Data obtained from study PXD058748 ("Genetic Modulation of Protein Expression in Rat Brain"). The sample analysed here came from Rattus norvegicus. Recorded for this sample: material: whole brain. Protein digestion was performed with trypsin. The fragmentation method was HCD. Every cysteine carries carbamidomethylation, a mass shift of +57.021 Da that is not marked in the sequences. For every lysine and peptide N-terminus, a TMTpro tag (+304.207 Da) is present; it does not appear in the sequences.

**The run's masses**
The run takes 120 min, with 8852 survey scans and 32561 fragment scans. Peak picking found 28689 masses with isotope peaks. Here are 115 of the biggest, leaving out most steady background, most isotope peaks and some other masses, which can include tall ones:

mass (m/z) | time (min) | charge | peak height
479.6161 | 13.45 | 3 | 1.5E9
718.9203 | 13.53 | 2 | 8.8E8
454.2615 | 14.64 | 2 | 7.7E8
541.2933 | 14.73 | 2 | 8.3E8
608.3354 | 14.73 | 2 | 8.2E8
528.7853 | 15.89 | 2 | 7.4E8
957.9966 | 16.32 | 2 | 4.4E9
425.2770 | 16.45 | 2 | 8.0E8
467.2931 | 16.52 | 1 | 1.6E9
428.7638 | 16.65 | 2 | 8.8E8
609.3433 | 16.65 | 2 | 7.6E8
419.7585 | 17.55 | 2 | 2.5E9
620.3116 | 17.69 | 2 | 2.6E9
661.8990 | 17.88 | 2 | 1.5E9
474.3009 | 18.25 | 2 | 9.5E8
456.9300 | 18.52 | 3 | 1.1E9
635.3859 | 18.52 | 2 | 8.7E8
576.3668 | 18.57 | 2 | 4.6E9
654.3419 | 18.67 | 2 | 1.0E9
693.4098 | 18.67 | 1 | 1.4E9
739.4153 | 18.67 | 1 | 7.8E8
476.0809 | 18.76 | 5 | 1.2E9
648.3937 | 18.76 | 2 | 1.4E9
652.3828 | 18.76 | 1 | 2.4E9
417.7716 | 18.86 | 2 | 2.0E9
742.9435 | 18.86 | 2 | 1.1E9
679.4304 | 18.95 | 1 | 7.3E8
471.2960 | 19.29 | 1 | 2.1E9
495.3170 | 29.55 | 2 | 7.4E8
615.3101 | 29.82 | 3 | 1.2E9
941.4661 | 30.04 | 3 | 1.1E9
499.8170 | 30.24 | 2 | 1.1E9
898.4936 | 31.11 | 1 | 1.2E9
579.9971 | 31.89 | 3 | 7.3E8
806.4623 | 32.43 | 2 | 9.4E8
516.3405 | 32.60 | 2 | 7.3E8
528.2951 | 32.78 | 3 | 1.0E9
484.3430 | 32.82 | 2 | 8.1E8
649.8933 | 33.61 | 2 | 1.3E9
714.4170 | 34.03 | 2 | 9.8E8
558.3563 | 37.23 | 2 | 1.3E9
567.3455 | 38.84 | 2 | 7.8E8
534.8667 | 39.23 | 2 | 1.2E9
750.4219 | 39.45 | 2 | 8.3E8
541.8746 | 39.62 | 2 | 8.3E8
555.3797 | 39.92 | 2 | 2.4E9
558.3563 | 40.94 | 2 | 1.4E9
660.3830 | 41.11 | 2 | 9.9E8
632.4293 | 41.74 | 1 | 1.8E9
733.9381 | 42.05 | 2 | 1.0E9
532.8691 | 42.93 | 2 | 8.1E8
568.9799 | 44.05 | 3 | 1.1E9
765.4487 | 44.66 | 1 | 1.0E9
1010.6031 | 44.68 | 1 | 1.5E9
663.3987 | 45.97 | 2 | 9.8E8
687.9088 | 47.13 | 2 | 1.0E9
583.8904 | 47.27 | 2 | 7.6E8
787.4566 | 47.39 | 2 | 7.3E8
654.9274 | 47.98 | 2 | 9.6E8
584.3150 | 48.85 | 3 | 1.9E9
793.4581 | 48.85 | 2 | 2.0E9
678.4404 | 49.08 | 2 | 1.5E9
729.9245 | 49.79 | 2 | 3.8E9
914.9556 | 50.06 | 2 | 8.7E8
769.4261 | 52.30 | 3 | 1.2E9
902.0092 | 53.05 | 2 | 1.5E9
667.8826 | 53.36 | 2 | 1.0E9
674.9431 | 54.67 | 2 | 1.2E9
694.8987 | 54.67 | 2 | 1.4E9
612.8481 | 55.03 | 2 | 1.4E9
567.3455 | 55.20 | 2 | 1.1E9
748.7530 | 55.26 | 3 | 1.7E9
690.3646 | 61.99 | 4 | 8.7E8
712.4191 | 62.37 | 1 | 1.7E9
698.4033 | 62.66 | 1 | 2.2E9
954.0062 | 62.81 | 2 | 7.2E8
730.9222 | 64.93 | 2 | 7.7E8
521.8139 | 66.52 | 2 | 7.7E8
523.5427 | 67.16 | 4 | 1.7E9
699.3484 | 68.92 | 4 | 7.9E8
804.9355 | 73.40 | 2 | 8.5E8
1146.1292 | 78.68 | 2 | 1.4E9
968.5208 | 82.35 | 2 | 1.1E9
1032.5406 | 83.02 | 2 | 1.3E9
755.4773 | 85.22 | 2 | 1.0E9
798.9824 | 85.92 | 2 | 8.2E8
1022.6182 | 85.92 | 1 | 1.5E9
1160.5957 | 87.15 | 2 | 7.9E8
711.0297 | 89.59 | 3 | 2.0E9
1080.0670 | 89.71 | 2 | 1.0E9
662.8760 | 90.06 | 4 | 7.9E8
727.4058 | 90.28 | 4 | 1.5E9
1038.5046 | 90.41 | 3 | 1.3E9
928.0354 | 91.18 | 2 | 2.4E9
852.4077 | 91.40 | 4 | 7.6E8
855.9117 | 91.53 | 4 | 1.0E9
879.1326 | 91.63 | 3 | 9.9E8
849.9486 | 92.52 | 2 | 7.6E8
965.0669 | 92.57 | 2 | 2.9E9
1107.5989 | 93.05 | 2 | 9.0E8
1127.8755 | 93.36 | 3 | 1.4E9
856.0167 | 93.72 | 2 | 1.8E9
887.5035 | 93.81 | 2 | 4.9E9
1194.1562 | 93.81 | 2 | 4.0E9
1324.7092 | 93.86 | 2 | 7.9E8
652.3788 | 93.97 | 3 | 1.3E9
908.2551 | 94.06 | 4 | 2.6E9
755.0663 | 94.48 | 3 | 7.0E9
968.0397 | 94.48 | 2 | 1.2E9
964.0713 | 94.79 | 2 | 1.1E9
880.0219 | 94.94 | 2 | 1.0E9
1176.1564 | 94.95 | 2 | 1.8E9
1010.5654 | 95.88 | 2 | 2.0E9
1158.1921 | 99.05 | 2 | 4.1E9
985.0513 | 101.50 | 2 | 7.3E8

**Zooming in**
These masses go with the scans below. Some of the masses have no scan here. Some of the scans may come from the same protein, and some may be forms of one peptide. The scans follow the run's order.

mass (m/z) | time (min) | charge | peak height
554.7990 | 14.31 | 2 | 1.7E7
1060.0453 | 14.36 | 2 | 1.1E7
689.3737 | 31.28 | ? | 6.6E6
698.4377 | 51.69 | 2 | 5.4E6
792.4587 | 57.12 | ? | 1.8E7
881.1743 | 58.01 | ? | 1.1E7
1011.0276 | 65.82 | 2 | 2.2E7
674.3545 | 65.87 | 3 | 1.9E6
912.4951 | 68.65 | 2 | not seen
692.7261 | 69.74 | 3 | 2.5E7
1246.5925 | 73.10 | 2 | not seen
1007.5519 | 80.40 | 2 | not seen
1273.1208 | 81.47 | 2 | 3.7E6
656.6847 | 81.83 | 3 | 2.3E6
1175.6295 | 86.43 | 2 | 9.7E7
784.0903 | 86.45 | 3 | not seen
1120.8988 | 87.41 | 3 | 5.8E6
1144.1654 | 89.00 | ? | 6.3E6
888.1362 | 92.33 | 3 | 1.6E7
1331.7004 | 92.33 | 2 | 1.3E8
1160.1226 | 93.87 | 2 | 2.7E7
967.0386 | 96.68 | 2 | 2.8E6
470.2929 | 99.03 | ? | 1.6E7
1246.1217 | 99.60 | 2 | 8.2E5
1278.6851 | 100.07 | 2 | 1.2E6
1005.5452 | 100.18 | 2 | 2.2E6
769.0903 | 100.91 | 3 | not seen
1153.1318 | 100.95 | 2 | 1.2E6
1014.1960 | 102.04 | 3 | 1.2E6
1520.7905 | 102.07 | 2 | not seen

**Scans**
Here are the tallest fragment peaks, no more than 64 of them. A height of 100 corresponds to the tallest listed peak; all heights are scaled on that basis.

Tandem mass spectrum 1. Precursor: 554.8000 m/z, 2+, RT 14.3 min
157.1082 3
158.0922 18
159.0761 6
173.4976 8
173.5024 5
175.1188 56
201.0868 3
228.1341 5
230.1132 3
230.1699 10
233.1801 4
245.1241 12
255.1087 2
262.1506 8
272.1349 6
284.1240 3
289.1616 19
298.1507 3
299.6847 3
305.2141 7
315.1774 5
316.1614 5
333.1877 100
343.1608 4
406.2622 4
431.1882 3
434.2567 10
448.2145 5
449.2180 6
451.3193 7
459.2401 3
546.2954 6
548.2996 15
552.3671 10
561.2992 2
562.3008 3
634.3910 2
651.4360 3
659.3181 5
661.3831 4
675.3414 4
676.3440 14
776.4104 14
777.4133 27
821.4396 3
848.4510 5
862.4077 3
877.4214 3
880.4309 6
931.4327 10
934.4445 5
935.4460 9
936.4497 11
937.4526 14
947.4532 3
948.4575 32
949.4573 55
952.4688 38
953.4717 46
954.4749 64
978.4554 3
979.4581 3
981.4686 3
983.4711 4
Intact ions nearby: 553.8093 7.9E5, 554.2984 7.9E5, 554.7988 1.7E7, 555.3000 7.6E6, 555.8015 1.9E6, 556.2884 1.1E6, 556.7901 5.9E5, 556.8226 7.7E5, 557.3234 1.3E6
Explained peaks: y(1) +R at 175.1188, y(2) +S at 262.1506, y(3) +A at 333.1877, y(4) +D at 448.2145, y(5) +L at 561.2992, y(6) +N at 675.3414, b(1) +E at 434.2567, b(2) +N at 548.2996, b(3) +L at 661.3831, b(4) +D at 776.4104, y(1)-H2O at 157.1082, y(1)-NH3 at 158.0922, y(2)-NH3 at 245.1241, y(3)-H2O at 315.1774, y(3)-NH3 at 316.1614, y(4)-NH3 at 431.1882, a(1) at 406.2622, int(NLD) at 343.1608, intact tag at 305.2141
Interpretation: ENLDASR (probable, 95%)
Protein: ubiquitinyl hydrolase 1 (Usp32, A0ABK0LXJ2)

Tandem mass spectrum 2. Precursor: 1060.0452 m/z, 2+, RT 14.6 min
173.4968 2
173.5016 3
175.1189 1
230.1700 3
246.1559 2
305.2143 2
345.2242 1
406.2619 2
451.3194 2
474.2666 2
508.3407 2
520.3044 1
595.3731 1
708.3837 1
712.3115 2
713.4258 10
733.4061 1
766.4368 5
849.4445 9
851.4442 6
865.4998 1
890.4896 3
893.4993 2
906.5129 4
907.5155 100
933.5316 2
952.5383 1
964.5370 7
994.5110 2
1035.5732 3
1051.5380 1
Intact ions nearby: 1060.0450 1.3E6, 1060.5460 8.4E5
Explained peaks: y(1) +K at 451.3194, y(2) +G at 508.3407, y(3) +S at 595.3731, y(6) +GGG at 766.4368, y(7) +V at 865.4998, y(8) +S at 952.5383, b(1) +T at 406.2619, b(2) +N at 520.3044, b(4) +ST at 708.3837, precursor-NH3²⁺ at 1051.5380, intact tag at 305.2143
Interpretation: TNSTGGSSGNSVGGGSGK (probable, 90%)
Protein: ELKS/Rab6-interacting/CAST family member 1 (Erc1, Q811U3)

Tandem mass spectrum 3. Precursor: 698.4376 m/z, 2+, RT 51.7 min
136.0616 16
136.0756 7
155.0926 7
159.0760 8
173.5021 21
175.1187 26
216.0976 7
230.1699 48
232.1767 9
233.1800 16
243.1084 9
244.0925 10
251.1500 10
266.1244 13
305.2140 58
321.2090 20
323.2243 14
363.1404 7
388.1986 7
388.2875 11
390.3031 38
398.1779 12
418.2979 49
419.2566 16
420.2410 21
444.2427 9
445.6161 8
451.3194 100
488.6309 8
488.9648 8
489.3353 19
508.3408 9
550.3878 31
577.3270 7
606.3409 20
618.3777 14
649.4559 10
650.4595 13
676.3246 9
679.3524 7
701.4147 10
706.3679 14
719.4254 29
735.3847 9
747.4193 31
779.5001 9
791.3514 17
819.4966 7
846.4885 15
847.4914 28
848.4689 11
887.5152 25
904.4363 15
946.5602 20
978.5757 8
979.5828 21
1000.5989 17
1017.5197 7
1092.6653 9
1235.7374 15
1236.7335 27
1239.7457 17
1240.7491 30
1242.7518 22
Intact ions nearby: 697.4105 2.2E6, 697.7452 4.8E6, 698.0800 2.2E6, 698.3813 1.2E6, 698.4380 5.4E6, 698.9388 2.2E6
Explained peaks: y(1) +K at 451.3194, y(2) +V at 550.3878, y(3) +V at 649.4559, y(6) +AEE at 978.5757, b(1) +I at 418.2979, b(2) +A at 489.3353, b(3) +E at 618.3777, b(4) +E at 747.4193, b(5) +V at 846.4885, a(1) at 390.3031, a(4) at 719.4254, intact tag at 305.2140
Interpretation: IAEEVVK (secure, 98%)
Protein: Cytoplasmic dynein 2 heavy chain 1 (Dync2h1, Q9JJ79)

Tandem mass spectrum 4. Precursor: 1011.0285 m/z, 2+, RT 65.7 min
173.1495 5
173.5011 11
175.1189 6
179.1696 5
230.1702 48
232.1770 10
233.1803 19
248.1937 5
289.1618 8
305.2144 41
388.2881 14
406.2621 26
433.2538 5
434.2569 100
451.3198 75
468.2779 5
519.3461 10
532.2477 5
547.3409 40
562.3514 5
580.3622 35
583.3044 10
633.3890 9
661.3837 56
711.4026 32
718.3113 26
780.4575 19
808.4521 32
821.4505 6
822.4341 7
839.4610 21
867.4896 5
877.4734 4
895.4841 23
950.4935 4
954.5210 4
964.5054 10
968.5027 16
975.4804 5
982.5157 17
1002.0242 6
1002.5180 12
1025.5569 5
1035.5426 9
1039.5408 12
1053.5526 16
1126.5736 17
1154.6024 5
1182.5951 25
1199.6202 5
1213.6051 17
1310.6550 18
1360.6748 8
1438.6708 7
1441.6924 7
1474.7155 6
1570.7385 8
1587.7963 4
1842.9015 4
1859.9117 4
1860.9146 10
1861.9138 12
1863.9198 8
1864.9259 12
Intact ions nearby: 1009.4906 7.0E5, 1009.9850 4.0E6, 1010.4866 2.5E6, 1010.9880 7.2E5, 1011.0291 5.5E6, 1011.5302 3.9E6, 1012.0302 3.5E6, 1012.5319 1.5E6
Explained peaks: y(1) +K at 451.3198, y(2) +E at 580.3622, y(3) +M at 711.4026, y(4) +Q at 839.4610, y(5) +E at 968.5027, y(6) +A at 1039.5408, y(7) +S at 1126.5736, y(8) +S at 1213.6051, y(9) +F at 1360.6748, y(10) +N at 1474.7155, y(11) +L at 1587.7963, b(1) +E at 434.2569, b(2) +L at 547.3409, b(3) +N at 661.3837, b(4) +F at 808.4521, b(5) +S at 895.4841, b(6) +S at 982.5157, b(7) +A at 1053.5526, b(8) +E at 1182.5951, b(9) +Q at 1310.6550, b(10) +M at 1441.6924, b(11) +E at 1570.7385, y(2)-H2O at 562.3514, y(4)-H2O at 821.4505, y(4)-NH3 at 822.4341, y(5)-H2O at 950.4935, b(5)-H2O at 877.4734, b(6)-H2O at 964.5054, b(7)-H2O at 1035.5426, a(1) at 406.2621, a(2) at 519.3461, a(3) at 633.3890, a(4) at 780.4575, a(5) at 867.4896, a(6) at 954.5210, a(7) at 1025.5569, a(8) at 1154.6024, precursor-H2O²⁺ at 1002.0242, precursor-NH3²⁺ at 1002.5180, intact tag at 305.2144
Interpretation: ELNFSSAEQMEK (secure, 99%)
Protein: Retinal rod rhodopsin-sensitive cGMP 3',5'-cyclic phosphodiesterase subunit delta (Pde6d, A6JWI9)

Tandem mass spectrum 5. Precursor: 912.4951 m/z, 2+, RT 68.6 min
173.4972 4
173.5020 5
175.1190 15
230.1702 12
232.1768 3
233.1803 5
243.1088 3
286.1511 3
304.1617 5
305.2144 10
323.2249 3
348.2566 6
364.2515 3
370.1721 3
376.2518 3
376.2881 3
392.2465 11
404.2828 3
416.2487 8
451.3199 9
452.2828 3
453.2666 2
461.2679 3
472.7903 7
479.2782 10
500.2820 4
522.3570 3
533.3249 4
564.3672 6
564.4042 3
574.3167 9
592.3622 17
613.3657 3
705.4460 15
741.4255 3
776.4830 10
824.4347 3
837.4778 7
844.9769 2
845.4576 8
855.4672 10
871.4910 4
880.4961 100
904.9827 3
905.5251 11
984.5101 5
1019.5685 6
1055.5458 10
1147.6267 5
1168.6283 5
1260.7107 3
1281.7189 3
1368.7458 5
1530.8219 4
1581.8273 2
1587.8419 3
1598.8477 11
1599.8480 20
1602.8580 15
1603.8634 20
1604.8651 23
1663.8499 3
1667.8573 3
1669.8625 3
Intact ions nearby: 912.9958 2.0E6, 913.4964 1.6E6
Explained peaks: y(1) +R at 175.1190, y(2) +E at 304.1617, b(1) +S at 392.2465, b(2) +S at 479.2782, b(3) +L at 592.3622, b(4) +L at 705.4460, b(5) +A at 776.4830, b(6) +E at 905.5251, b(7) +N at 1019.5685, b(8) +Q at 1147.6267, b(9) +I at 1260.7107, y(2)-H2O at 286.1511, y(4)-CH4SO at 500.2820, y(5)-CH4SO at 613.3657, y(6)-CH4SO at 741.4255, y(7)-CH4SO at 855.4672, y(8)-CH4SO at 984.5101, y(9)-CH4SO at 1055.5458, y(10)-CH4SO at 1168.6283, y(11)-CH4SO at 1281.7189, y(12)-CH4SO at 1368.7458, b(2)-H2O at 461.2679, a(1) at 364.2515, a(3) at 564.3672, precursor-CH4SO²⁺ at 880.4961, intact tag at 305.2144
Interpretation: SSLLAENQILM(ox)ER (secure, 99%)
Protein: Protein Hook homolog 3 (Hook3, A0A8I5ZWS4)

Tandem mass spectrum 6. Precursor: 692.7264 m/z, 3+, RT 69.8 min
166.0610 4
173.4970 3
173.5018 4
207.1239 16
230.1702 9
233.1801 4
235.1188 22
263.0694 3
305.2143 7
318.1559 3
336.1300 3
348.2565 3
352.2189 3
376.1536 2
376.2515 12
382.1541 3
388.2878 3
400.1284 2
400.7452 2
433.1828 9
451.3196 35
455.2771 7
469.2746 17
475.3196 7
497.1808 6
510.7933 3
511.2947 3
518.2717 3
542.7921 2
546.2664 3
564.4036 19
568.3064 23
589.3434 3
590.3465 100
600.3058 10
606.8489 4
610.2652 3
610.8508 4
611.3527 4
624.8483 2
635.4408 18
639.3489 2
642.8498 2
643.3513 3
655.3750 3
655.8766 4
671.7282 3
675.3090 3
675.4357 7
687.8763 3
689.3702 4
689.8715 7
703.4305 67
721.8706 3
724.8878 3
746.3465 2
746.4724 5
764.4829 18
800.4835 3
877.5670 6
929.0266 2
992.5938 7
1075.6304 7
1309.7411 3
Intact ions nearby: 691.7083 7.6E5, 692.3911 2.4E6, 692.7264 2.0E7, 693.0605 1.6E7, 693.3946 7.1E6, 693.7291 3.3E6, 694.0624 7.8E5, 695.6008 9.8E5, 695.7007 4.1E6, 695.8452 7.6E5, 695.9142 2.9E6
Explained peaks: y(1) +K at 451.3196, y(2) +L at 564.4036, y(3) +A at 635.4408, y(4) +E at 764.4829, y(5) +I at 877.5670, y(6) +D at 992.5938, b(1) +A at 376.2515, b(2) +V at 475.3196, b(3) +D at 590.3465, b(4) +I at 703.4305, b(5) +P at 800.4835, b(6)²⁺ +H at 469.2746, b(7)²⁺ +M(ox) at 542.7921, b(8)²⁺ +D at 600.3058, y(4)-H2O at 746.4724, y(7)-CH4SO at 1075.6304, y(9)-CH4SO at 1309.7411, a(1) at 348.2565, a(4) at 675.4357, int(PH-CO) at 207.1239, int(PH) at 235.1188, int(M(ox)D) at 263.0694, int(M(ox)DI) at 376.1536, int(PHM(ox)) at 382.1541, int(HM(ox)D) at 400.1284, int(PHM(ox)D) at 497.1808, int(PHM(ox)DI) at 610.2652, intact tag at 305.2143
Interpretation: AVDIPHM(ox)DIEALK (secure, 99%)
Protein: Large ribosomal subunit protein uL1 (Rpl10a, P62907)

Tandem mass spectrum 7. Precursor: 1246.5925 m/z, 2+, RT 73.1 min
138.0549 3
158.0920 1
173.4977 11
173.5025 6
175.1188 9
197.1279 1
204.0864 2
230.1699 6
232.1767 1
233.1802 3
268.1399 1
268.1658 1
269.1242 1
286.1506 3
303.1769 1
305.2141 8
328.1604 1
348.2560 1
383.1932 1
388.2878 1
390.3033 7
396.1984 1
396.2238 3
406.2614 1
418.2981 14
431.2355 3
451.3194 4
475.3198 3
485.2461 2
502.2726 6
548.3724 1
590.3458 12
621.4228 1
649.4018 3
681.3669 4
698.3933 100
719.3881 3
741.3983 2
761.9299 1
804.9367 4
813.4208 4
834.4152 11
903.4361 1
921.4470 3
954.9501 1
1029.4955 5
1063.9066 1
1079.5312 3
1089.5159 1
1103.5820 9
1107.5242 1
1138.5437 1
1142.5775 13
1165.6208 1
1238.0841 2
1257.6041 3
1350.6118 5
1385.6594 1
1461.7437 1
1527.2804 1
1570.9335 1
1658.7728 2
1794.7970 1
Explained peaks: y(1) +R at 175.1188, y(2) +Q at 303.1769, y(3) +Q at 431.2355, y(4) +A at 502.2726, y(6) +PV at 698.3933, y(7) +D at 813.4208, y(9) +SE at 1029.4955, y(10) +L at 1142.5775, y(11) +D at 1257.6041, y(12) +Q at 1385.6594, y(14) +SW at 1658.7728, b(1) +L at 418.2981, b(2) +G at 475.3198, b(3) +D at 590.3458, b(4) +E at 719.3881, b(5) +D at 834.4152, b(6) +S at 921.4470, b(7) +W at 1107.5242, b(9) +QD at 1350.6118, b(13) at 1794.7970, y(1)-NH3 at 158.0920, y(2)-NH3 at 286.1506, y(4)-NH3 at 485.2461, y(6)-NH3 at 681.3669, b(6)-H2O at 903.4361, b(7)-H2O at 1089.5159, a(1) at 390.3033, a(7) at 1079.5312, precursor-NH3²⁺ at 1238.0841, int(PV) at 197.1279, int(PVA) at 268.1658, int(AQQ) at 328.1604, int(DPVA) at 383.1932, int(PVAQ) at 396.2238, intact tag at 305.2141
Interpretation: LGDEDSWQDLSEDPVAQQR (secure, 99%)
Protein: Metallo-beta-lactamase domain-containing protein 1 (Mblac1, Q6AYD1)

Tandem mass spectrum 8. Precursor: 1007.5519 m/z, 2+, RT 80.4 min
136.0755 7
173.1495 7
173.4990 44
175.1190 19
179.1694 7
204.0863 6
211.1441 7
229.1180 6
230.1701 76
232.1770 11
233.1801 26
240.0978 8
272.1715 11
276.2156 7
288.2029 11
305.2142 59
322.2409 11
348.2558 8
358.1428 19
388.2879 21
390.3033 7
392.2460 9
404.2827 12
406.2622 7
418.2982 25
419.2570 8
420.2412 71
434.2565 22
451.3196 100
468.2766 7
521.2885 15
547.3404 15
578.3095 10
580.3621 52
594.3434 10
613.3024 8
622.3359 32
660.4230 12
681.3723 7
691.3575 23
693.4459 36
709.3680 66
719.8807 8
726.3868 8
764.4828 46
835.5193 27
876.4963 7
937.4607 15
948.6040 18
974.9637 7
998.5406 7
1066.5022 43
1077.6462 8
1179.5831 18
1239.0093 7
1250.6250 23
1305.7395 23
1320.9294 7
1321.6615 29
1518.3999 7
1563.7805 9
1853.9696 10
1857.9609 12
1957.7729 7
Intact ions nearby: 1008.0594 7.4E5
Explained peaks: y(1) +K at 451.3196, y(2) +E at 580.3621, y(3) +L at 693.4459, y(4) +A at 764.4828, y(5) +A at 835.5193, y(6) +L at 948.6040, y(7) +E at 1077.6462, y(9) +PM at 1305.7395, b(1) +D at 420.2412, b(2) +T at 521.2885, b(3) +T at 622.3359, b(4) +S at 709.3680, b(6) +PM at 937.4607, b(7) +E at 1066.5022, b(8) +L at 1179.5831, b(9) +A at 1250.6250, b(10) +A at 1321.6615, b(12) +LE at 1563.7805, b(4)-H2O at 691.3575, a(1) at 392.2460, a(3) at 594.3434, a(4) at 681.3723, precursor-H2O²⁺ at 998.5406, int(PME) at 358.1428, int(PMELAA) at 613.3024, intact tag at 305.2142
Interpretation: DTTSPMELAALEK (secure, 99%)
Protein: Phosphofurin acidic cluster sorting protein 1 (Pacs1, O88588)

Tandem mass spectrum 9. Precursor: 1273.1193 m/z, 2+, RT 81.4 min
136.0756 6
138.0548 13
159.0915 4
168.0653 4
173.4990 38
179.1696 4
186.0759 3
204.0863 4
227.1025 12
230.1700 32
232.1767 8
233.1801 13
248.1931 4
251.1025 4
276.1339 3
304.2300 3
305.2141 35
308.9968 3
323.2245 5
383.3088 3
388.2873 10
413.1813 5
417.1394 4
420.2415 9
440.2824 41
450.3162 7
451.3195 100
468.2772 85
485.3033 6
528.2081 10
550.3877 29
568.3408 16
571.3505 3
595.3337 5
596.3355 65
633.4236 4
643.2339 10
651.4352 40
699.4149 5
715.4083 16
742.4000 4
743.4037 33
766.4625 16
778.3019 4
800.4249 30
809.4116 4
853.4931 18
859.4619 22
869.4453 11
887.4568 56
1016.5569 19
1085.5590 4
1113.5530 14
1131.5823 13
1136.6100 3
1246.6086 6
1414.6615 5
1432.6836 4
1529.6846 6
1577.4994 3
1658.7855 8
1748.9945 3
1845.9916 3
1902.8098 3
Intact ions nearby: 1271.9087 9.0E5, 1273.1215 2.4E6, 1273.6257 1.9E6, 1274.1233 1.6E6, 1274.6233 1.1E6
Explained peaks: y(1) +K at 451.3195, y(2) +V at 550.3877, y(3) +T at 651.4352, y(4) +D at 766.4625, y(5) +S at 853.4931, y(6) +Y at 1016.5569, y(7) +D at 1131.5823, y(8) +D at 1246.6086, y(9) +W at 1432.6836, y(11) +PE at 1658.7855, b(1) +Y at 468.2772, b(2) +Q at 596.3355, b(3) +F at 743.4037, b(4) +G at 800.4249, b(5) +S at 887.4568, b(7) +PE at 1113.5530, b(9) +WD at 1414.6615, b(10) +D at 1529.6846, y(3)-H2O at 633.4236, b(5)-H2O at 869.4453, a(1) at 440.2824, a(2) at 568.3408, a(3) at 715.4083, a(5) at 859.4619, a(7) at 1085.5590, int(PE) at 227.1025, int(YS) at 251.1025, int(QF) at 276.1339, int(PEW) at 413.1813, int(WDD) at 417.1394, int(PEWD) at 528.2081, int(PEWDD) at 643.2339, imm Y at 136.0756, imm W at 159.0915, intact tag at 305.2141
Interpretation: YQFGSPEWDDYSDTVK (secure, 99%)
Protein: Phosphorylase b kinase gamma catalytic chain, skeletal muscle/heart isoform (Phkg1, P13286)

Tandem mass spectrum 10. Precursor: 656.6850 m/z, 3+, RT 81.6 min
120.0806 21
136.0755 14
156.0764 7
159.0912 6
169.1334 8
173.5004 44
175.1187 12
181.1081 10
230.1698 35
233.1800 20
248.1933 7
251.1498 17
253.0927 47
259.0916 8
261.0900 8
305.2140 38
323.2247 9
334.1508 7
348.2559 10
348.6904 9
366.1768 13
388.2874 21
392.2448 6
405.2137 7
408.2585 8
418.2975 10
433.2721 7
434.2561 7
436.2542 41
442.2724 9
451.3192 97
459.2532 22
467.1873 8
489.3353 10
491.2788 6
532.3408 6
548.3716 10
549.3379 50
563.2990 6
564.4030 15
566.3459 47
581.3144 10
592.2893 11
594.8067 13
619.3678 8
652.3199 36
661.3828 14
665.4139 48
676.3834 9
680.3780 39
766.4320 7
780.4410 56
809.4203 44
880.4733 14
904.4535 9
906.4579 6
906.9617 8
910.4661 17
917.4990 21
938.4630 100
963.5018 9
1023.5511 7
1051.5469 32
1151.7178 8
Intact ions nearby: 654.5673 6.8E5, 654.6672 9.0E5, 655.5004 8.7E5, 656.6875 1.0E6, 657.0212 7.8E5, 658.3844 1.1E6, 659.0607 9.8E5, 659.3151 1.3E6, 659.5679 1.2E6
Explained peaks: y(1) +K at 451.3192, y(2) +D at 566.3459, y(3) +V at 665.4139, y(4) +D at 780.4410, y(5) +H at 917.4990, y(5)²⁺ at 459.2532, b(1) +M at 436.2542, b(2) +I at 549.3379, b(3) +M at 680.3780, b(4) +E at 809.4203, b(5) +E at 938.4630, b(6) +L at 1051.5469, b(7)²⁺ +H at 594.8067, b(8)²⁺ +D at 652.3199, a(1) at 408.2585, a(5) at 910.4661, a(6) at 1023.5511, int(LH) at 251.1498, int(HD) at 253.0927, int(EE) at 259.0916, int(ME) at 261.0900, int(LHD) at 366.1768, int(HDVD) at 467.1873, intact tag at 305.2140
Interpretation: MIMEELHDVDK (secure, 99%)
Protein: Vacuolar protein sorting-associated protein 41 homolog (Vps41, A0A8I5ZWM9)

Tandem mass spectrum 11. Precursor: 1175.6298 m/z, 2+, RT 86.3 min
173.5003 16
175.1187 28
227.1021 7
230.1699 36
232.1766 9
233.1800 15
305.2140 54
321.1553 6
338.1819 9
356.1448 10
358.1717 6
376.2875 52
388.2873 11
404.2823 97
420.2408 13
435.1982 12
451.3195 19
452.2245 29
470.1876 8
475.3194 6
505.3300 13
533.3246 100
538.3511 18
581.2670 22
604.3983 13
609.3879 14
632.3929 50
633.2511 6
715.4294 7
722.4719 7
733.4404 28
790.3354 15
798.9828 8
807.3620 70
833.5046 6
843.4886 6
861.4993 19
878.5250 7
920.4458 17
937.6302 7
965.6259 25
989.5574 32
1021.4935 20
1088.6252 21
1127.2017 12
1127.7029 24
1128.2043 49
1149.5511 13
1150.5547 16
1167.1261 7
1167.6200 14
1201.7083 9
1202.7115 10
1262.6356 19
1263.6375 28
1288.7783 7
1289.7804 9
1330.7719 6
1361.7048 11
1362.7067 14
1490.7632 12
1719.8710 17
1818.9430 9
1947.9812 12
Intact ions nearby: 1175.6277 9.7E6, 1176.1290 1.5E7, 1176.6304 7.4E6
Explained peaks: y(1) +R at 175.1187, y(2) +Y at 338.1819, y(3) +N at 452.2245, y(4) +E at 581.2670, y(6) +PE at 807.3620, y(7) +L at 920.4458, y(8) +T at 1021.4935, y(9) +Q at 1149.5511, y(10) +L at 1262.6356, y(11) +V at 1361.7048, b(1) +V at 404.2823, b(2) +E at 533.3246, b(3) +V at 632.3929, b(4) +T at 733.4404, b(5) +Q at 861.4993, b(6) +Q at 989.5574, b(7) +V at 1088.6252, b(8) +L at 1201.7083, y(2)-NH3 at 321.1553, y(3)-NH3 at 435.1982, y(6)-NH3 at 790.3354, b(4)-H2O at 715.4294, b(5)-H2O at 843.4886, a(1) at 376.2875, a(2) at 505.3300, a(3) at 604.3983, a(5) at 833.5046, precursor-NH3²⁺ at 1167.1261, int(PE) at 227.1021, int(PEE) at 356.1448, int(TQQ) at 358.1717, int(PEEN) at 470.1876, int(PEENY) at 633.2511, intact tag at 305.2140, y(9) M+1 at 1150.5547, precursor-NH3²⁺ M+1 at 1167.6200, b(8) M+1 at 1202.7115, y(10) M+1 at 1263.6375, y(11) M+1 at 1362.7067
Interpretation: VEVTQQVLQTLPEENYR (secure, 99%)
Protein: Rho GTPase activating protein 1 (Arhgap1, A0A0G2JYR5)

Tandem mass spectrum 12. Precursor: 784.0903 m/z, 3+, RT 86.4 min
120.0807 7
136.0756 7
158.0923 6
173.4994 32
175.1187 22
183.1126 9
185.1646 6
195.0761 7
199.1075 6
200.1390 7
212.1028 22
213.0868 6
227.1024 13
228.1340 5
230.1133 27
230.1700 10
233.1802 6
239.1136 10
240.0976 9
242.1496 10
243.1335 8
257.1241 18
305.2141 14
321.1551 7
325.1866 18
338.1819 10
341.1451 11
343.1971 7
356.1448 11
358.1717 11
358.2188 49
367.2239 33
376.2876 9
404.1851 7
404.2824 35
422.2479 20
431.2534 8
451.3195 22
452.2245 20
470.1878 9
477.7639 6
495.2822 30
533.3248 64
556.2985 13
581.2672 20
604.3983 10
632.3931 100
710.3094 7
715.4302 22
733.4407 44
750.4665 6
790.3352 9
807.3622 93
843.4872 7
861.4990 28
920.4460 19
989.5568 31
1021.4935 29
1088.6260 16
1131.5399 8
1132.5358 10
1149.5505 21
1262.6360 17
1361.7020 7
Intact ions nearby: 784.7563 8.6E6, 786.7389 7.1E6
Same neutral mass as scan 11, in a different charge state and at about the same time. The peaks in common include scan 11's y(3), y(4), y(6), y(7), y(8), y(9), y(10) and y(11).
Explained peaks: y(1) +R at 175.1187, y(2) +Y at 338.1819, y(3) +N at 452.2245, y(4) +E at 581.2672, y(5) +E at 710.3094, y(6) +P at 807.3622, y(6)²⁺ at 404.1851, y(7) +L at 920.4460, y(8) +T at 1021.4935, y(9) +Q at 1149.5505, y(10) +L at 1262.6360, y(11) +V at 1361.7020, b(1) +V at 404.2824, b(2) +E at 533.3248, b(3) +V at 632.3931, b(4) +T at 733.4407, b(5) +Q at 861.4990, b(6) +Q at 989.5568, b(7) +V at 1088.6260, y(1)-NH3 at 158.0923, y(2)-NH3 at 321.1551, y(6)-NH3 at 790.3352, y(9)-H2O at 1131.5399, y(9)-NH3 at 1132.5358, b(4)-H2O at 715.4302, b(5)-H2O at 843.4872, a(1) at 376.2876, a(3) at 604.3983, int(PE-CO) at 199.1075, int(QV-CO) at 200.1390, int(TQ-H2O) at 212.1028, int(PE) at 227.1024, int(QV) at 228.1340, int(TQ) at 230.1133, int(LQ) at 242.1496, int(QQ) at 257.1241, int(LQT-H2O) at 325.1866, int(LQT) at 343.1971, int(PEE) at 356.1448, int(TQQ) at 358.1717, int(PEEN) at 470.1878, imm Y at 136.0756, intact tag at 305.2141
Interpretation: VEVTQQVLQTLPEENYR (secure, 99%)
Protein: Rho GTPase activating protein 1 (Arhgap1, A0A0G2JYR5)

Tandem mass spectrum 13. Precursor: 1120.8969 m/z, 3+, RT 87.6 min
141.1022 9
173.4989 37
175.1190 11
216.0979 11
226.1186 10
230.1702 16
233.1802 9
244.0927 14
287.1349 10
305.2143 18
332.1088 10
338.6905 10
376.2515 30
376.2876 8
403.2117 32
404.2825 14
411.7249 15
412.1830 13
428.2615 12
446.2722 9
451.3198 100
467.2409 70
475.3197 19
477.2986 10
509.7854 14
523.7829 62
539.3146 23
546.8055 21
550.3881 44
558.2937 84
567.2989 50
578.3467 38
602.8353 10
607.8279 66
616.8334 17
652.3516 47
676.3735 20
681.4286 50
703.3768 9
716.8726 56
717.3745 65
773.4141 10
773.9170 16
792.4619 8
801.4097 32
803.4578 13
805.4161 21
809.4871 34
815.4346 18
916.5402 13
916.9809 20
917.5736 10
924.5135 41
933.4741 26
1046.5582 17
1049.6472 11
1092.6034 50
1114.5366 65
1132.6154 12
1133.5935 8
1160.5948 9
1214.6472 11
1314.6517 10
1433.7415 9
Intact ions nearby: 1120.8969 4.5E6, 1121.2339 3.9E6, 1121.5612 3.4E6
Explained peaks: y(1) +R at 175.1190, y(4) +ALS at 446.2722, y(7) +PEE at 801.4097, y(10) +PSE at 1114.5366, y(12) +SL at 1314.6517, b(1) +A at 376.2515, b(2) +T at 477.2986, b(3) +T at 578.3467, b(5) +PQ at 803.4578, b(6) +L at 916.5402, b(8) +TD at 1132.6154, y(4)-H2O at 428.2615, y(5)-NH3 at 558.2937, b(9)-NH3 at 1214.6472, int(SED) at 332.1088, intact tag at 305.2143
Interpretation: ATTPQLTDVSEDLDQQSLPSEPEEALSR (probable, 90%)
Protein: Reticulophagy regulator 2 (Retreg2, Q3MHU5)

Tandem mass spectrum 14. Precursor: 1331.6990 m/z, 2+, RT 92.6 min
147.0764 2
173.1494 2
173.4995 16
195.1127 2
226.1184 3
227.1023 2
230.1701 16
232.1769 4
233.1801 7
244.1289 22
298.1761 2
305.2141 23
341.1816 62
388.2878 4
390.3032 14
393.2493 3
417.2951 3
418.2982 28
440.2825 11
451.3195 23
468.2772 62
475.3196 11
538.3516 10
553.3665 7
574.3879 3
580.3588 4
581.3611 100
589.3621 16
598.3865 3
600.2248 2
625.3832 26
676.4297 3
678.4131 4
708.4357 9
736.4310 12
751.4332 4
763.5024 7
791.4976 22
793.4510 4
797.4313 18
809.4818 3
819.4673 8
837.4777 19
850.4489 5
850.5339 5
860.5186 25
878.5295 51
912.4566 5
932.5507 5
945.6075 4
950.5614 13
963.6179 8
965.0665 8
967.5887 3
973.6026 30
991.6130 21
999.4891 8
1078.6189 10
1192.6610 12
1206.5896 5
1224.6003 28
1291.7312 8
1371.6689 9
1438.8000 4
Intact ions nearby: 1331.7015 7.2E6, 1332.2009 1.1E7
Explained peaks: y(1) +K at 451.3195, y(2) +S at 538.3516, y(3) +S at 625.3832, y(5) +GD at 797.4313, y(6) +D at 912.4566, y(7) +S at 999.4891, y(9) +PQ at 1224.6003, y(10) +F at 1371.6689, b(1) +I at 418.2982, b(2) +G at 475.3196, b(3) +N at 589.3621, b(4) +F at 736.4310, b(5) +T at 837.4777, b(6) +I at 950.5614, b(7) +Q at 1078.6189, b(8) +N at 1192.6610, b(9) +V at 1291.7312, b(10) +F at 1438.8000, y(9)-H2O at 1206.5896, b(5)-H2O at 819.4673, b(6)-H2O at 932.5507, a(1) at 390.3032, a(4) at 708.4357, a(5) at 809.4818, int(PQSDGD) at 600.2248, intact tag at 305.2141
Interpretation: IGNFTIQNVFPQSDGDSSK (secure, 99%)
Protein: Heat shock 70 kDa protein 4L (Hspa4l, F7F2F3)

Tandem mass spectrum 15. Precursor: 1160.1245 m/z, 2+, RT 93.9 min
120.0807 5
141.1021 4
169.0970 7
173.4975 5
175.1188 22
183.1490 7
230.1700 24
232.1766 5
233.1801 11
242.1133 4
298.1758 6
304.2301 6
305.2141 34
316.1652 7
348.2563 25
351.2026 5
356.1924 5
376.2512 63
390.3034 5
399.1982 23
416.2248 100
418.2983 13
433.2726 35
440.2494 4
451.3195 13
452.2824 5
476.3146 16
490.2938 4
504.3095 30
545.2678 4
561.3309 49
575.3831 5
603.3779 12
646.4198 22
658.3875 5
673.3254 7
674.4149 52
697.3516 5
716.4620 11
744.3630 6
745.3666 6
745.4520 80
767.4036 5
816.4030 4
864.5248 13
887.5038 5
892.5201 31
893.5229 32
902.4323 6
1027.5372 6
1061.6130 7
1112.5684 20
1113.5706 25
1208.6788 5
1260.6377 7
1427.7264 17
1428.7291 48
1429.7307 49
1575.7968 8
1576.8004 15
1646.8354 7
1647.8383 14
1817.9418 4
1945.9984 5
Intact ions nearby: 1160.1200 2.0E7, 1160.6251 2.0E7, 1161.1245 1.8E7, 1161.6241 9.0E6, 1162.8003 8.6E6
Explained peaks: y(1) +R at 175.1188, y(4) +PGS at 416.2248, y(5) +E at 545.2678, y(7) +GA at 673.3254, y(8) +A at 744.3630, y(10) +SA at 902.4323, y(12) +PL at 1112.5684, y(15) +PAF at 1427.7264, b(1) +A at 376.2512, b(2) +G at 433.2726, b(3) +A at 504.3095, b(4) +G at 561.3309, b(5) +L at 674.4149, b(6) +A at 745.4520, b(7) +F at 892.5201, y(4)-NH3 at 399.1982, a(1) at 348.2563, a(3) at 476.3146, a(5) at 646.4198, a(7) at 864.5248, int(PA-CO) at 141.1021, int(PA) at 169.0970, int(PGS) at 242.1133, int(PLS) at 298.1758, int(AFP) at 316.1652, int(PLSAA) at 440.2494, imm F at 120.0807, intact tag at 305.2141, b(7) M+1 at 893.5229, y(12) M+1 at 1113.5706
Interpretation: AGAGLAFPAFPLSAAGAEPGSR (secure, 99%)
Protein: D-ribitol-5-phosphate cytidylyltransferase (Crppa, Q5S6T3)

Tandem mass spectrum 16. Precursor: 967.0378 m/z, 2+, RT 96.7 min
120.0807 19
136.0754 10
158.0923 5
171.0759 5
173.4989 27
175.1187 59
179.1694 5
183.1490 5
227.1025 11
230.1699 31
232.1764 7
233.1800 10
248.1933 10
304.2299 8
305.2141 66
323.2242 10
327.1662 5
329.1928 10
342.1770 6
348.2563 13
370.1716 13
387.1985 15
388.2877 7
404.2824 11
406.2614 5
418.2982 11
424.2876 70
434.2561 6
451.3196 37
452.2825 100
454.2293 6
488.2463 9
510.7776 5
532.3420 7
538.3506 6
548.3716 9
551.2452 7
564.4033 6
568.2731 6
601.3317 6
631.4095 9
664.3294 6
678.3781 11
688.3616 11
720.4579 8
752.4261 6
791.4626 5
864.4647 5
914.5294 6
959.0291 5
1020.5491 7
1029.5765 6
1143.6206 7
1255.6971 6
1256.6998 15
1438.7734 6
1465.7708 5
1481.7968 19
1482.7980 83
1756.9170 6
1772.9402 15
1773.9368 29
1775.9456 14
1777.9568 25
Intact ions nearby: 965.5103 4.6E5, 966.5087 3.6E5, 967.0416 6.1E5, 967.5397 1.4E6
Explained peaks: y(1) +R at 175.1187, y(3) +PD at 387.1985, y(4) +T at 488.2463, y(5) +I at 601.3317, y(6) +S at 688.3616, y(8) +LL at 914.5294, y(11) +LNN at 1255.6971, y(13) +PE at 1481.7968, b(1) +F at 452.2825, b(3) +PE at 678.3781, b(4) +L at 791.4626, y(1)-NH3 at 158.0923, y(3)-NH3 at 370.1716, a(1) at 424.2876, int(LNN) at 342.1770, int(PELN) at 454.2293, int(PELNN) at 568.2731, imm F at 120.0807, intact tag at 305.2141
Interpretation: FPELNNLLSITPDR (secure, 99%)
Protein: Elongator complex protein 6 (Elp6, B2RYG8)

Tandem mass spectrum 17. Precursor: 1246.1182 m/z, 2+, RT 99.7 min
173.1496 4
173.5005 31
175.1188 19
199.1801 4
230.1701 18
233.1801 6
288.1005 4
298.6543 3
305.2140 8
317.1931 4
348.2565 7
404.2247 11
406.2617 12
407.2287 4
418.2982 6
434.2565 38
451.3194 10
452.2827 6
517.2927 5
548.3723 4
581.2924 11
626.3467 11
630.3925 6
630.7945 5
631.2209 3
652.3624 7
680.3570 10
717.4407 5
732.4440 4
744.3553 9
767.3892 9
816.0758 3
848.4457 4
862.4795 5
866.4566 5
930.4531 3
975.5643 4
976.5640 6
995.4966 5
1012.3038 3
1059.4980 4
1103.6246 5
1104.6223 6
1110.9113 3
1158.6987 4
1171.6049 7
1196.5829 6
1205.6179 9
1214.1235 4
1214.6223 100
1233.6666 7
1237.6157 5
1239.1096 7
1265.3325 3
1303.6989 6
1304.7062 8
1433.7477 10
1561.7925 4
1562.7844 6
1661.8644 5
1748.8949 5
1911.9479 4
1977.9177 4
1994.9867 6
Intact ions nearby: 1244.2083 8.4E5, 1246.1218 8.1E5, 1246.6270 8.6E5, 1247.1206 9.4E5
Explained peaks: y(1) +R at 175.1188, y(3) +AA at 317.1931, y(4) +S at 404.2247, y(6) +LI at 630.3925, y(8) +MT at 862.4795, y(9) +L at 975.5643, y(10) +Q at 1103.6246, y(12) +AE at 1303.6989, y(14) +EE at 1561.7925, b(1) +E at 434.2565, b(2) +M(ox) at 581.2924, b(3) +Y at 744.3553, b(5) +SV at 930.4531, b(6) +E at 1059.4980, b(2)-CH4SO at 517.2927, b(3)-CH4SO at 680.3570, b(4)-CH4SO at 767.3892, b(5)-CH4SO at 866.4566, b(6)-CH4SO at 995.4966, a(1) at 406.2617, precursor-CH4SO²⁺ at 1214.1235, precursor-NH3²⁺ at 1237.6157, intact tag at 305.2140, y(10) M+1 at 1104.6223, y(12) M+1 at 1304.7062, y(14) M+1 at 1562.7844
Interpretation: EM(ox)YSVEEAEQLMTLISAAR (secure, 99%)
Protein: Protein O-GlcNAcase (Oga, Q8VIJ5)

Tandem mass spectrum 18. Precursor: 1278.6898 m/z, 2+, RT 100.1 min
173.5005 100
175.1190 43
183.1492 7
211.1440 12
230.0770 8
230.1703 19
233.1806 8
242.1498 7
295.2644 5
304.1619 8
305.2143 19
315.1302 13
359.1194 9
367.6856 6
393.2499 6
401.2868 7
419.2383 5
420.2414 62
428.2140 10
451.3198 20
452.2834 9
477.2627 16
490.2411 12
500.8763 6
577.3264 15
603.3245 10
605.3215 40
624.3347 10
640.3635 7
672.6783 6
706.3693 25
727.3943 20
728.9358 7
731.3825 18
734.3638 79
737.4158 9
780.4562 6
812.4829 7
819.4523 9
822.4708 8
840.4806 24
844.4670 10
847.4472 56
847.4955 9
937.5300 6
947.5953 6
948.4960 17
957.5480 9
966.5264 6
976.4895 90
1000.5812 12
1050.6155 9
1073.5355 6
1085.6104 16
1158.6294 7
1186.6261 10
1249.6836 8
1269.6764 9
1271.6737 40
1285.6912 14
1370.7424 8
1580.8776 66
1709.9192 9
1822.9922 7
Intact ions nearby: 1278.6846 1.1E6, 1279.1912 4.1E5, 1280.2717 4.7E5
Explained peaks: y(1) +R at 175.1190, y(2) +E at 304.1619, y(3) +W at 490.2411, y(4) +L at 603.3245, y(5) +Q at 731.3825, y(6) +L at 844.4670, y(7) +L at 957.5480, y(8) +Q at 1085.6104, y(10) +GE at 1271.6737, y(11) +V at 1370.7424, y(13) +PL at 1580.8776, y(14) +E at 1709.9192, y(15) +L at 1822.9922, b(1) +D at 420.2414, b(2) +G at 477.2627, b(3) +Q at 605.3215, b(4) +E at 734.3638, b(5) +L at 847.4472, b(6) +E at 976.4895, b(7) +P at 1073.5355, b(8) +L at 1186.6261, b(9) +V at 1285.6912, a(3) at 577.3264, a(4) at 706.3693, a(5) at 819.4523, a(6) at 948.4960, a(8) at 1158.6294, precursor-H2O²⁺ at 1269.6764, int(PL-CO) at 183.1492, int(PL) at 211.1440, int(QL) at 242.1498, int(GQE) at 315.1302, int(GQEL) at 428.2140, int(PLVGEQ) at 624.3347, intact tag at 305.2143
Interpretation: DGQELEPLVGEQLLQLWER (secure, 99%)
Protein: 3'-5' RNA helicase YTHDC2 (Ythdc2, A0A8I5ZKH1)

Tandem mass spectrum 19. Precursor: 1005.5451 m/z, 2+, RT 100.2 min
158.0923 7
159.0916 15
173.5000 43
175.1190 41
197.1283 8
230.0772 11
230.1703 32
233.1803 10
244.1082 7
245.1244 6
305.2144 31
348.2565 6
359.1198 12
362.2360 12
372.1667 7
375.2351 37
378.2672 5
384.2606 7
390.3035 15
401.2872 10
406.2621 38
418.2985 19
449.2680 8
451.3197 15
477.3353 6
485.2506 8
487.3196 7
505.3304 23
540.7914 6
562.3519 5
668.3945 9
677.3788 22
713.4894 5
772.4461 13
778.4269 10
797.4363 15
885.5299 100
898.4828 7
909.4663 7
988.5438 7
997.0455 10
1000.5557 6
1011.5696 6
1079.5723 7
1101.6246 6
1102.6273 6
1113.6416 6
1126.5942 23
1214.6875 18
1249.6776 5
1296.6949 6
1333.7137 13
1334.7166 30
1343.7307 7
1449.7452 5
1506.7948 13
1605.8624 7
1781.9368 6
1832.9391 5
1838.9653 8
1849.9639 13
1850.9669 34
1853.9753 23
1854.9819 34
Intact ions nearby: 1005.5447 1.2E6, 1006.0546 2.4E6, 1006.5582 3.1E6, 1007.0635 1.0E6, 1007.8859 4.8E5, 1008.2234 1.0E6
Explained peaks: y(1) +R at 175.1190, y(3) +LS at 375.2351, y(9) at 988.5438, y(10) +L at 1101.6246, y(12) +TM at 1333.7137, b(1) +G at 362.2360, b(2) +S at 449.2680, b(3) +L at 562.3519, b(4) +D at 677.3788, b(5) +T at 778.4269, b(6) +M at 909.4663, b(8) +LG at 1079.5723, y(1)-NH3 at 158.0923, y(2)-NH3 at 245.1244, intact tag at 305.2144, y(10) M+1 at 1102.6273
Interpretation: GSLDTMLGLLQSDLSR (secure, 99%)
Protein: Transforming growth factor beta-1-induced transcript 1 protein (Tgfb1i1, Q99PD6)
Another precursor seems to contribute: TVYETLDIGWQLLR (2+), giving y(3) at 401.2872, b(2) at 505.3304, b(3) at 668.3945, y(6) at 772.4461, b(4) at 797.4363, y(7) at 885.5299, b(5) at 898.4828, y(8) at 1000.5557, b(6) at 1011.5696, y(9) at 1113.6416, b(7) at 1126.5942, y(10) at 1214.6875, b(9) at 1296.6949, y(11) at 1343.7307, y(12) at 1506.7948, y(13) at 1605.8624

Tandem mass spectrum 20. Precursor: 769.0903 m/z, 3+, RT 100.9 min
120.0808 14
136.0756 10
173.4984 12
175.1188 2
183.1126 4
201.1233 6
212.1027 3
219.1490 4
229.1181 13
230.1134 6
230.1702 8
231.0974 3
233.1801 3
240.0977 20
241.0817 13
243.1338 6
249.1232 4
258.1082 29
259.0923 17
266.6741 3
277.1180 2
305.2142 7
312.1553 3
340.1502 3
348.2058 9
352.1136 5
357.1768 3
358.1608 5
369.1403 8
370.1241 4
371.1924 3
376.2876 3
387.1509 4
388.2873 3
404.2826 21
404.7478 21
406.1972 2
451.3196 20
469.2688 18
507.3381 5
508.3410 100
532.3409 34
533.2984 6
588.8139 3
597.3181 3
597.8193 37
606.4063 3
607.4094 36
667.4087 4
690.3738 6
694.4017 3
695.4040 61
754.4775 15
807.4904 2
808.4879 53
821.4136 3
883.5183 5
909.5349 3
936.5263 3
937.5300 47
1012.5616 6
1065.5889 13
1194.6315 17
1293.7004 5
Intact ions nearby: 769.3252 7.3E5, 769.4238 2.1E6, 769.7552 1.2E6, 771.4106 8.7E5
Explained peaks: y(1) +K at 451.3196, y(2) +G at 508.3410, y(3) +V at 607.4094, y(4) +F at 754.4775, y(5) +E at 883.5183, y(6) +E at 1012.5616, b(1) +V at 404.2826, b(2) +Q at 532.3409, b(3) +Y at 695.4040, b(4) +L at 808.4879, b(5) +E at 937.5300, b(6) +Q at 1065.5889, b(7) +E at 1194.6315, b(8) +V at 1293.7004, a(1) at 376.2876, a(3) at 667.4087, a(5) at 909.5349, int(EV-CO) at 201.1233, int(EV) at 229.1181, int(EQ-CO) at 230.1134, int(EE-CO) at 231.0974, int(EQ-H2O) at 240.0977, int(EE-H2O) at 241.0817, int(LE) at 243.1338, int(EF-CO) at 249.1232, int(EQ) at 258.1082, int(EE) at 259.0923, int(EF) at 277.1180, int(EVE-H2O) at 340.1502, int(QEV) at 357.1768, int(EVE) at 358.1608, int(EQE-H2O) at 369.1403, int(LEQ) at 371.1924, int(EQE) at 387.1509, int(YLE) at 406.1972, imm F at 120.0808, imm Y at 136.0756, intact tag at 305.2142
Interpretation: VQYLEQEVEEFVGK (secure, 99%)
Protein: BAG cochaperone 4 (Bag4, A0ABZ3NN99)

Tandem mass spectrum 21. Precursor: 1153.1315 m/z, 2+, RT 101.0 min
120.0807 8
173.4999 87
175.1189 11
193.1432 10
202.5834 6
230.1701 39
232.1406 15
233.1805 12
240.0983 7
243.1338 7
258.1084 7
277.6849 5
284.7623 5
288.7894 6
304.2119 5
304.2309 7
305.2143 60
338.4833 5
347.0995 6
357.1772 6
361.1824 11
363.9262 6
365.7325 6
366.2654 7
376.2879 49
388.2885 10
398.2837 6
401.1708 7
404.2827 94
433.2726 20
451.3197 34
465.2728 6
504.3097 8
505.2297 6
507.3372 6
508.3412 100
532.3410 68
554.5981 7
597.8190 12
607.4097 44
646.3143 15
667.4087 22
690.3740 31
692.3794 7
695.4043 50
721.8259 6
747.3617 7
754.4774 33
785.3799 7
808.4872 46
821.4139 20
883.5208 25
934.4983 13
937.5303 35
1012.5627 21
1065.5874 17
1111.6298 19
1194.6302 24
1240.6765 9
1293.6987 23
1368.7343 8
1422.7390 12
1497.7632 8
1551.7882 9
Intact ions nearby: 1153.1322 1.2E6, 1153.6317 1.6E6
The same neutral mass as scan 20, in a different charge state and at about the same time. The peaks in common include scan 20's b(7), b(8), y(1), y(2), y(3), y(4), y(5) and y(6).
Explained peaks: y(1) +K at 451.3197, y(2) +G at 508.3412, y(3) +V at 607.4097, y(4) +F at 754.4774, y(5) +E at 883.5208, y(6) +E at 1012.5627, y(7) +V at 1111.6298, y(8) +E at 1240.6765, y(9) +Q at 1368.7343, y(10) +E at 1497.7632, b(1) +V at 404.2827, b(2) +Q at 532.3410, b(3) +Y at 695.4043, b(4) +L at 808.4872, b(5) +E at 937.5303, b(6) +Q at 1065.5874, b(7) +E at 1194.6302, b(8) +V at 1293.6987, b(9) +E at 1422.7390, b(10) +E at 1551.7882, a(1) at 376.2879, a(3) at 667.4087, int(EQ-H2O) at 240.0983, int(LE) at 243.1338, int(EQ) at 258.1084, int(QEV) at 357.1772, int(VEEF) at 505.2297, imm F at 120.0807, intact tag at 305.2143
Interpretation: VQYLEQEVEEFVGK (secure, 99%)
Protein: BAG cochaperone 4 (Bag4, A0ABZ3NN99)

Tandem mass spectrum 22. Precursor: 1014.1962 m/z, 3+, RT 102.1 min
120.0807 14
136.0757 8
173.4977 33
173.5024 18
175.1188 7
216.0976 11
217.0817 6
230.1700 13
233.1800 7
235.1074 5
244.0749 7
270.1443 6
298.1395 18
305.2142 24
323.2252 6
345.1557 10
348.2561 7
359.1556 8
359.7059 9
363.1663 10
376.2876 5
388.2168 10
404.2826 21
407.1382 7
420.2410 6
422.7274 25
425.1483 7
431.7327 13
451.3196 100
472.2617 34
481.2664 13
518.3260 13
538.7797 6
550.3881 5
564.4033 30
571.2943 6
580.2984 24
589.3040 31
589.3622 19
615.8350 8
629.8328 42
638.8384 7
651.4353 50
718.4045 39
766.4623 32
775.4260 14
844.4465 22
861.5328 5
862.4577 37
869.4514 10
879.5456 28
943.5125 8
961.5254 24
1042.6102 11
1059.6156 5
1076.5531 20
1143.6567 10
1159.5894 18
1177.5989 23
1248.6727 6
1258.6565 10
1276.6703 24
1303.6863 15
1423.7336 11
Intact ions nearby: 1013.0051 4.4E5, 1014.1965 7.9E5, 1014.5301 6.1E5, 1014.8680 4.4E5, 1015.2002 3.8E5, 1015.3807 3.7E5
Explained peaks: y(1) +K at 451.3196, y(2) +L at 564.4033, y(3) +S at 651.4353, y(4) +D at 766.4623, y(5) +L at 879.5456, y(6) +Y at 1042.6102, y(7) +T at 1143.6567, y(8) +C at 1303.6863, b(1) +V at 404.2826, b(2) +N at 518.3260, b(3) +A at 589.3622, b(4) +E at 718.4045, b(5) +G at 775.4260, b(6) +S at 862.4577, b(7) +V at 961.5254, b(8) +D at 1076.5531, b(9) +T at 1177.5989, b(10) +V at 1276.6703, b(11) +F at 1423.7336, y(5)-H2O at 861.5328, b(6)-H2O at 844.4465, b(7)-H2O at 943.5125, b(9)-H2O at 1159.5894, b(10)-H2O at 1258.6565, a(1) at 376.2876, a(10) at 1248.6727, int(SQ) at 216.0976, int(DT) at 217.0817, int(FS) at 235.1074, int(FSQ-H2O) at 345.1557, int(GSVD) at 359.1556, int(FSQ) at 363.1663, int(CTY-H2O) at 407.1382, int(CTY) at 425.1483, imm F at 120.0807, imm Y at 136.0757, intact tag at 305.2142
Interpretation: VNAEGSVDTVFSQVCTYLDSLK (secure, 99%)
Protein: Adenylate kinase isoenzyme 1 (Ak1, P39069)

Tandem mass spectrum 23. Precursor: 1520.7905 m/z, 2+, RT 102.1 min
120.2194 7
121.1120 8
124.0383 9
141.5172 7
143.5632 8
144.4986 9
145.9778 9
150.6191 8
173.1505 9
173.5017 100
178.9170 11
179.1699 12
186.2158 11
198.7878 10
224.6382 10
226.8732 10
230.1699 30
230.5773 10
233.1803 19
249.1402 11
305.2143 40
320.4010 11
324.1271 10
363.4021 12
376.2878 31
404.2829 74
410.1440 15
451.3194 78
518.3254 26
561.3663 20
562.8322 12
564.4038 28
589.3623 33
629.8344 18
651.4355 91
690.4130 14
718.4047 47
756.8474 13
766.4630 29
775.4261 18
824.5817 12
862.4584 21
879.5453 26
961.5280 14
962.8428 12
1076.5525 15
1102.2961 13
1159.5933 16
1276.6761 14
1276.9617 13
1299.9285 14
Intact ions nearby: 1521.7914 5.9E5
Same neutral mass as scan 22, in a different charge state and at about the same time. The peaks in common include scan 22's b(7), b(8), b(10), y(1), y(2), y(3), y(4) and y(5).
Explained peaks: y(1) +K at 451.3194, y(2) +L at 564.4038, y(3) +S at 651.4355, y(4) +D at 766.4630, y(5) +L at 879.5453, b(1) +V at 404.2829, b(2) +N at 518.3254, b(3) +A at 589.3623, b(4) +E at 718.4047, b(5) +G at 775.4261, b(6) +S at 862.4584, b(7) +V at 961.5280, b(8) +D at 1076.5525, b(10) +TV at 1276.6761, b(9)-H2O at 1159.5933, a(1) at 376.2878, a(3) at 561.3663, a(4) at 690.4130, intact tag at 305.2143
Interpretation: VNAEGSVDTVFSQVCTYLDSLK (secure, 99%)
Protein: Adenylate kinase isoenzyme 1 (Ak1, P39069)

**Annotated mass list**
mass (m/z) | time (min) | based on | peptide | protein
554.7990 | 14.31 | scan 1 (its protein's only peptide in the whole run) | ENLDASR | Usp32 (rests on one peptide)
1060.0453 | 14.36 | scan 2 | TNSTGGSSGNSVGGGSGK | Erc1
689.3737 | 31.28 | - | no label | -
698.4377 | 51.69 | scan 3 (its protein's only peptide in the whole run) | IAEEVVK | Dync2h1 (rests on one peptide)
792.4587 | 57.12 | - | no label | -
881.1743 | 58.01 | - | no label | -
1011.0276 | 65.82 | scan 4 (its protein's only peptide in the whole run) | ELNFSSAEQMEK | Pde6d (rests on one peptide)
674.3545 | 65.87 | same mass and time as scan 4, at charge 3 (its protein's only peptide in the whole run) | ELNFSSAEQMEK | Pde6d (rests on one peptide)
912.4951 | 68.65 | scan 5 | SSLLAENQILM(ox)ER | Hook3
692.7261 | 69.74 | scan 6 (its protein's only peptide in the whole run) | AVDIPHM(ox)DIEALK | Rpl10a (rests on one peptide)
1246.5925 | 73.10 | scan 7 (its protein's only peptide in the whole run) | LGDEDSWQDLSEDPVAQQR | Mblac1 (rests on one peptide)
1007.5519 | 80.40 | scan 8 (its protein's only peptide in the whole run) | DTTSPMELAALEK | Pacs1 (rests on one peptide)
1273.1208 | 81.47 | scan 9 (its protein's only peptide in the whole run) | YQFGSPEWDDYSDTVK | Phkg1 (rests on one peptide)
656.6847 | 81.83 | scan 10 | MIMEELHDVDK | Vps41
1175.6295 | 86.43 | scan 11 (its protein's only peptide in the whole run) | VEVTQQVLQTLPEENYR | Arhgap1 (rests on one peptide)
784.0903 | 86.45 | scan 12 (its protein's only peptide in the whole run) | VEVTQQVLQTLPEENYR | Arhgap1 (rests on one peptide)
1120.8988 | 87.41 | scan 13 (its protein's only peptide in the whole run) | ATTPQLTDVSEDLDQQSLPSEPEEALSR | Retreg2 (rests on one peptide)
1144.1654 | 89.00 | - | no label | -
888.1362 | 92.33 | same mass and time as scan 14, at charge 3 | IGNFTIQNVFPQSDGDSSK | Hspa4l
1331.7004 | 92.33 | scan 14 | IGNFTIQNVFPQSDGDSSK | Hspa4l
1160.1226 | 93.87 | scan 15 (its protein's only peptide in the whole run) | AGAGLAFPAFPLSAAGAEPGSR | Crppa (rests on one peptide)
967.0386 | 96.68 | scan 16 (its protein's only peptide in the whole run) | FPELNNLLSITPDR | Elp6 (rests on one peptide)
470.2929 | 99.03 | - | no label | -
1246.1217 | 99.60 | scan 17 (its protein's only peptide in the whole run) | EM(ox)YSVEEAEQLMTLISAAR | Oga (rests on one peptide)
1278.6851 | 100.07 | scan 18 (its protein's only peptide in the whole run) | DGQELEPLVGEQLLQLWER | Ythdc2 (rests on one peptide)
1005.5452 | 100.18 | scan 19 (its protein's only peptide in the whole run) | GSLDTMLGLLQSDLSR | Tgfb1i1 (rests on one peptide)
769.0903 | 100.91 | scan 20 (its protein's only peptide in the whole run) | VQYLEQEVEEFVGK | Bag4 (rests on one peptide)
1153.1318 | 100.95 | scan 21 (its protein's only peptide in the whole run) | VQYLEQEVEEFVGK | Bag4 (rests on one peptide)
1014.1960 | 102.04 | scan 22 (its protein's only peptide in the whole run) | VNAEGSVDTVFSQVCTYLDSLK | Ak1 (rests on one peptide)
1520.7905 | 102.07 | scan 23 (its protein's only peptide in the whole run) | VNAEGSVDTVFSQVCTYLDSLK | Ak1 (rests on one peptide)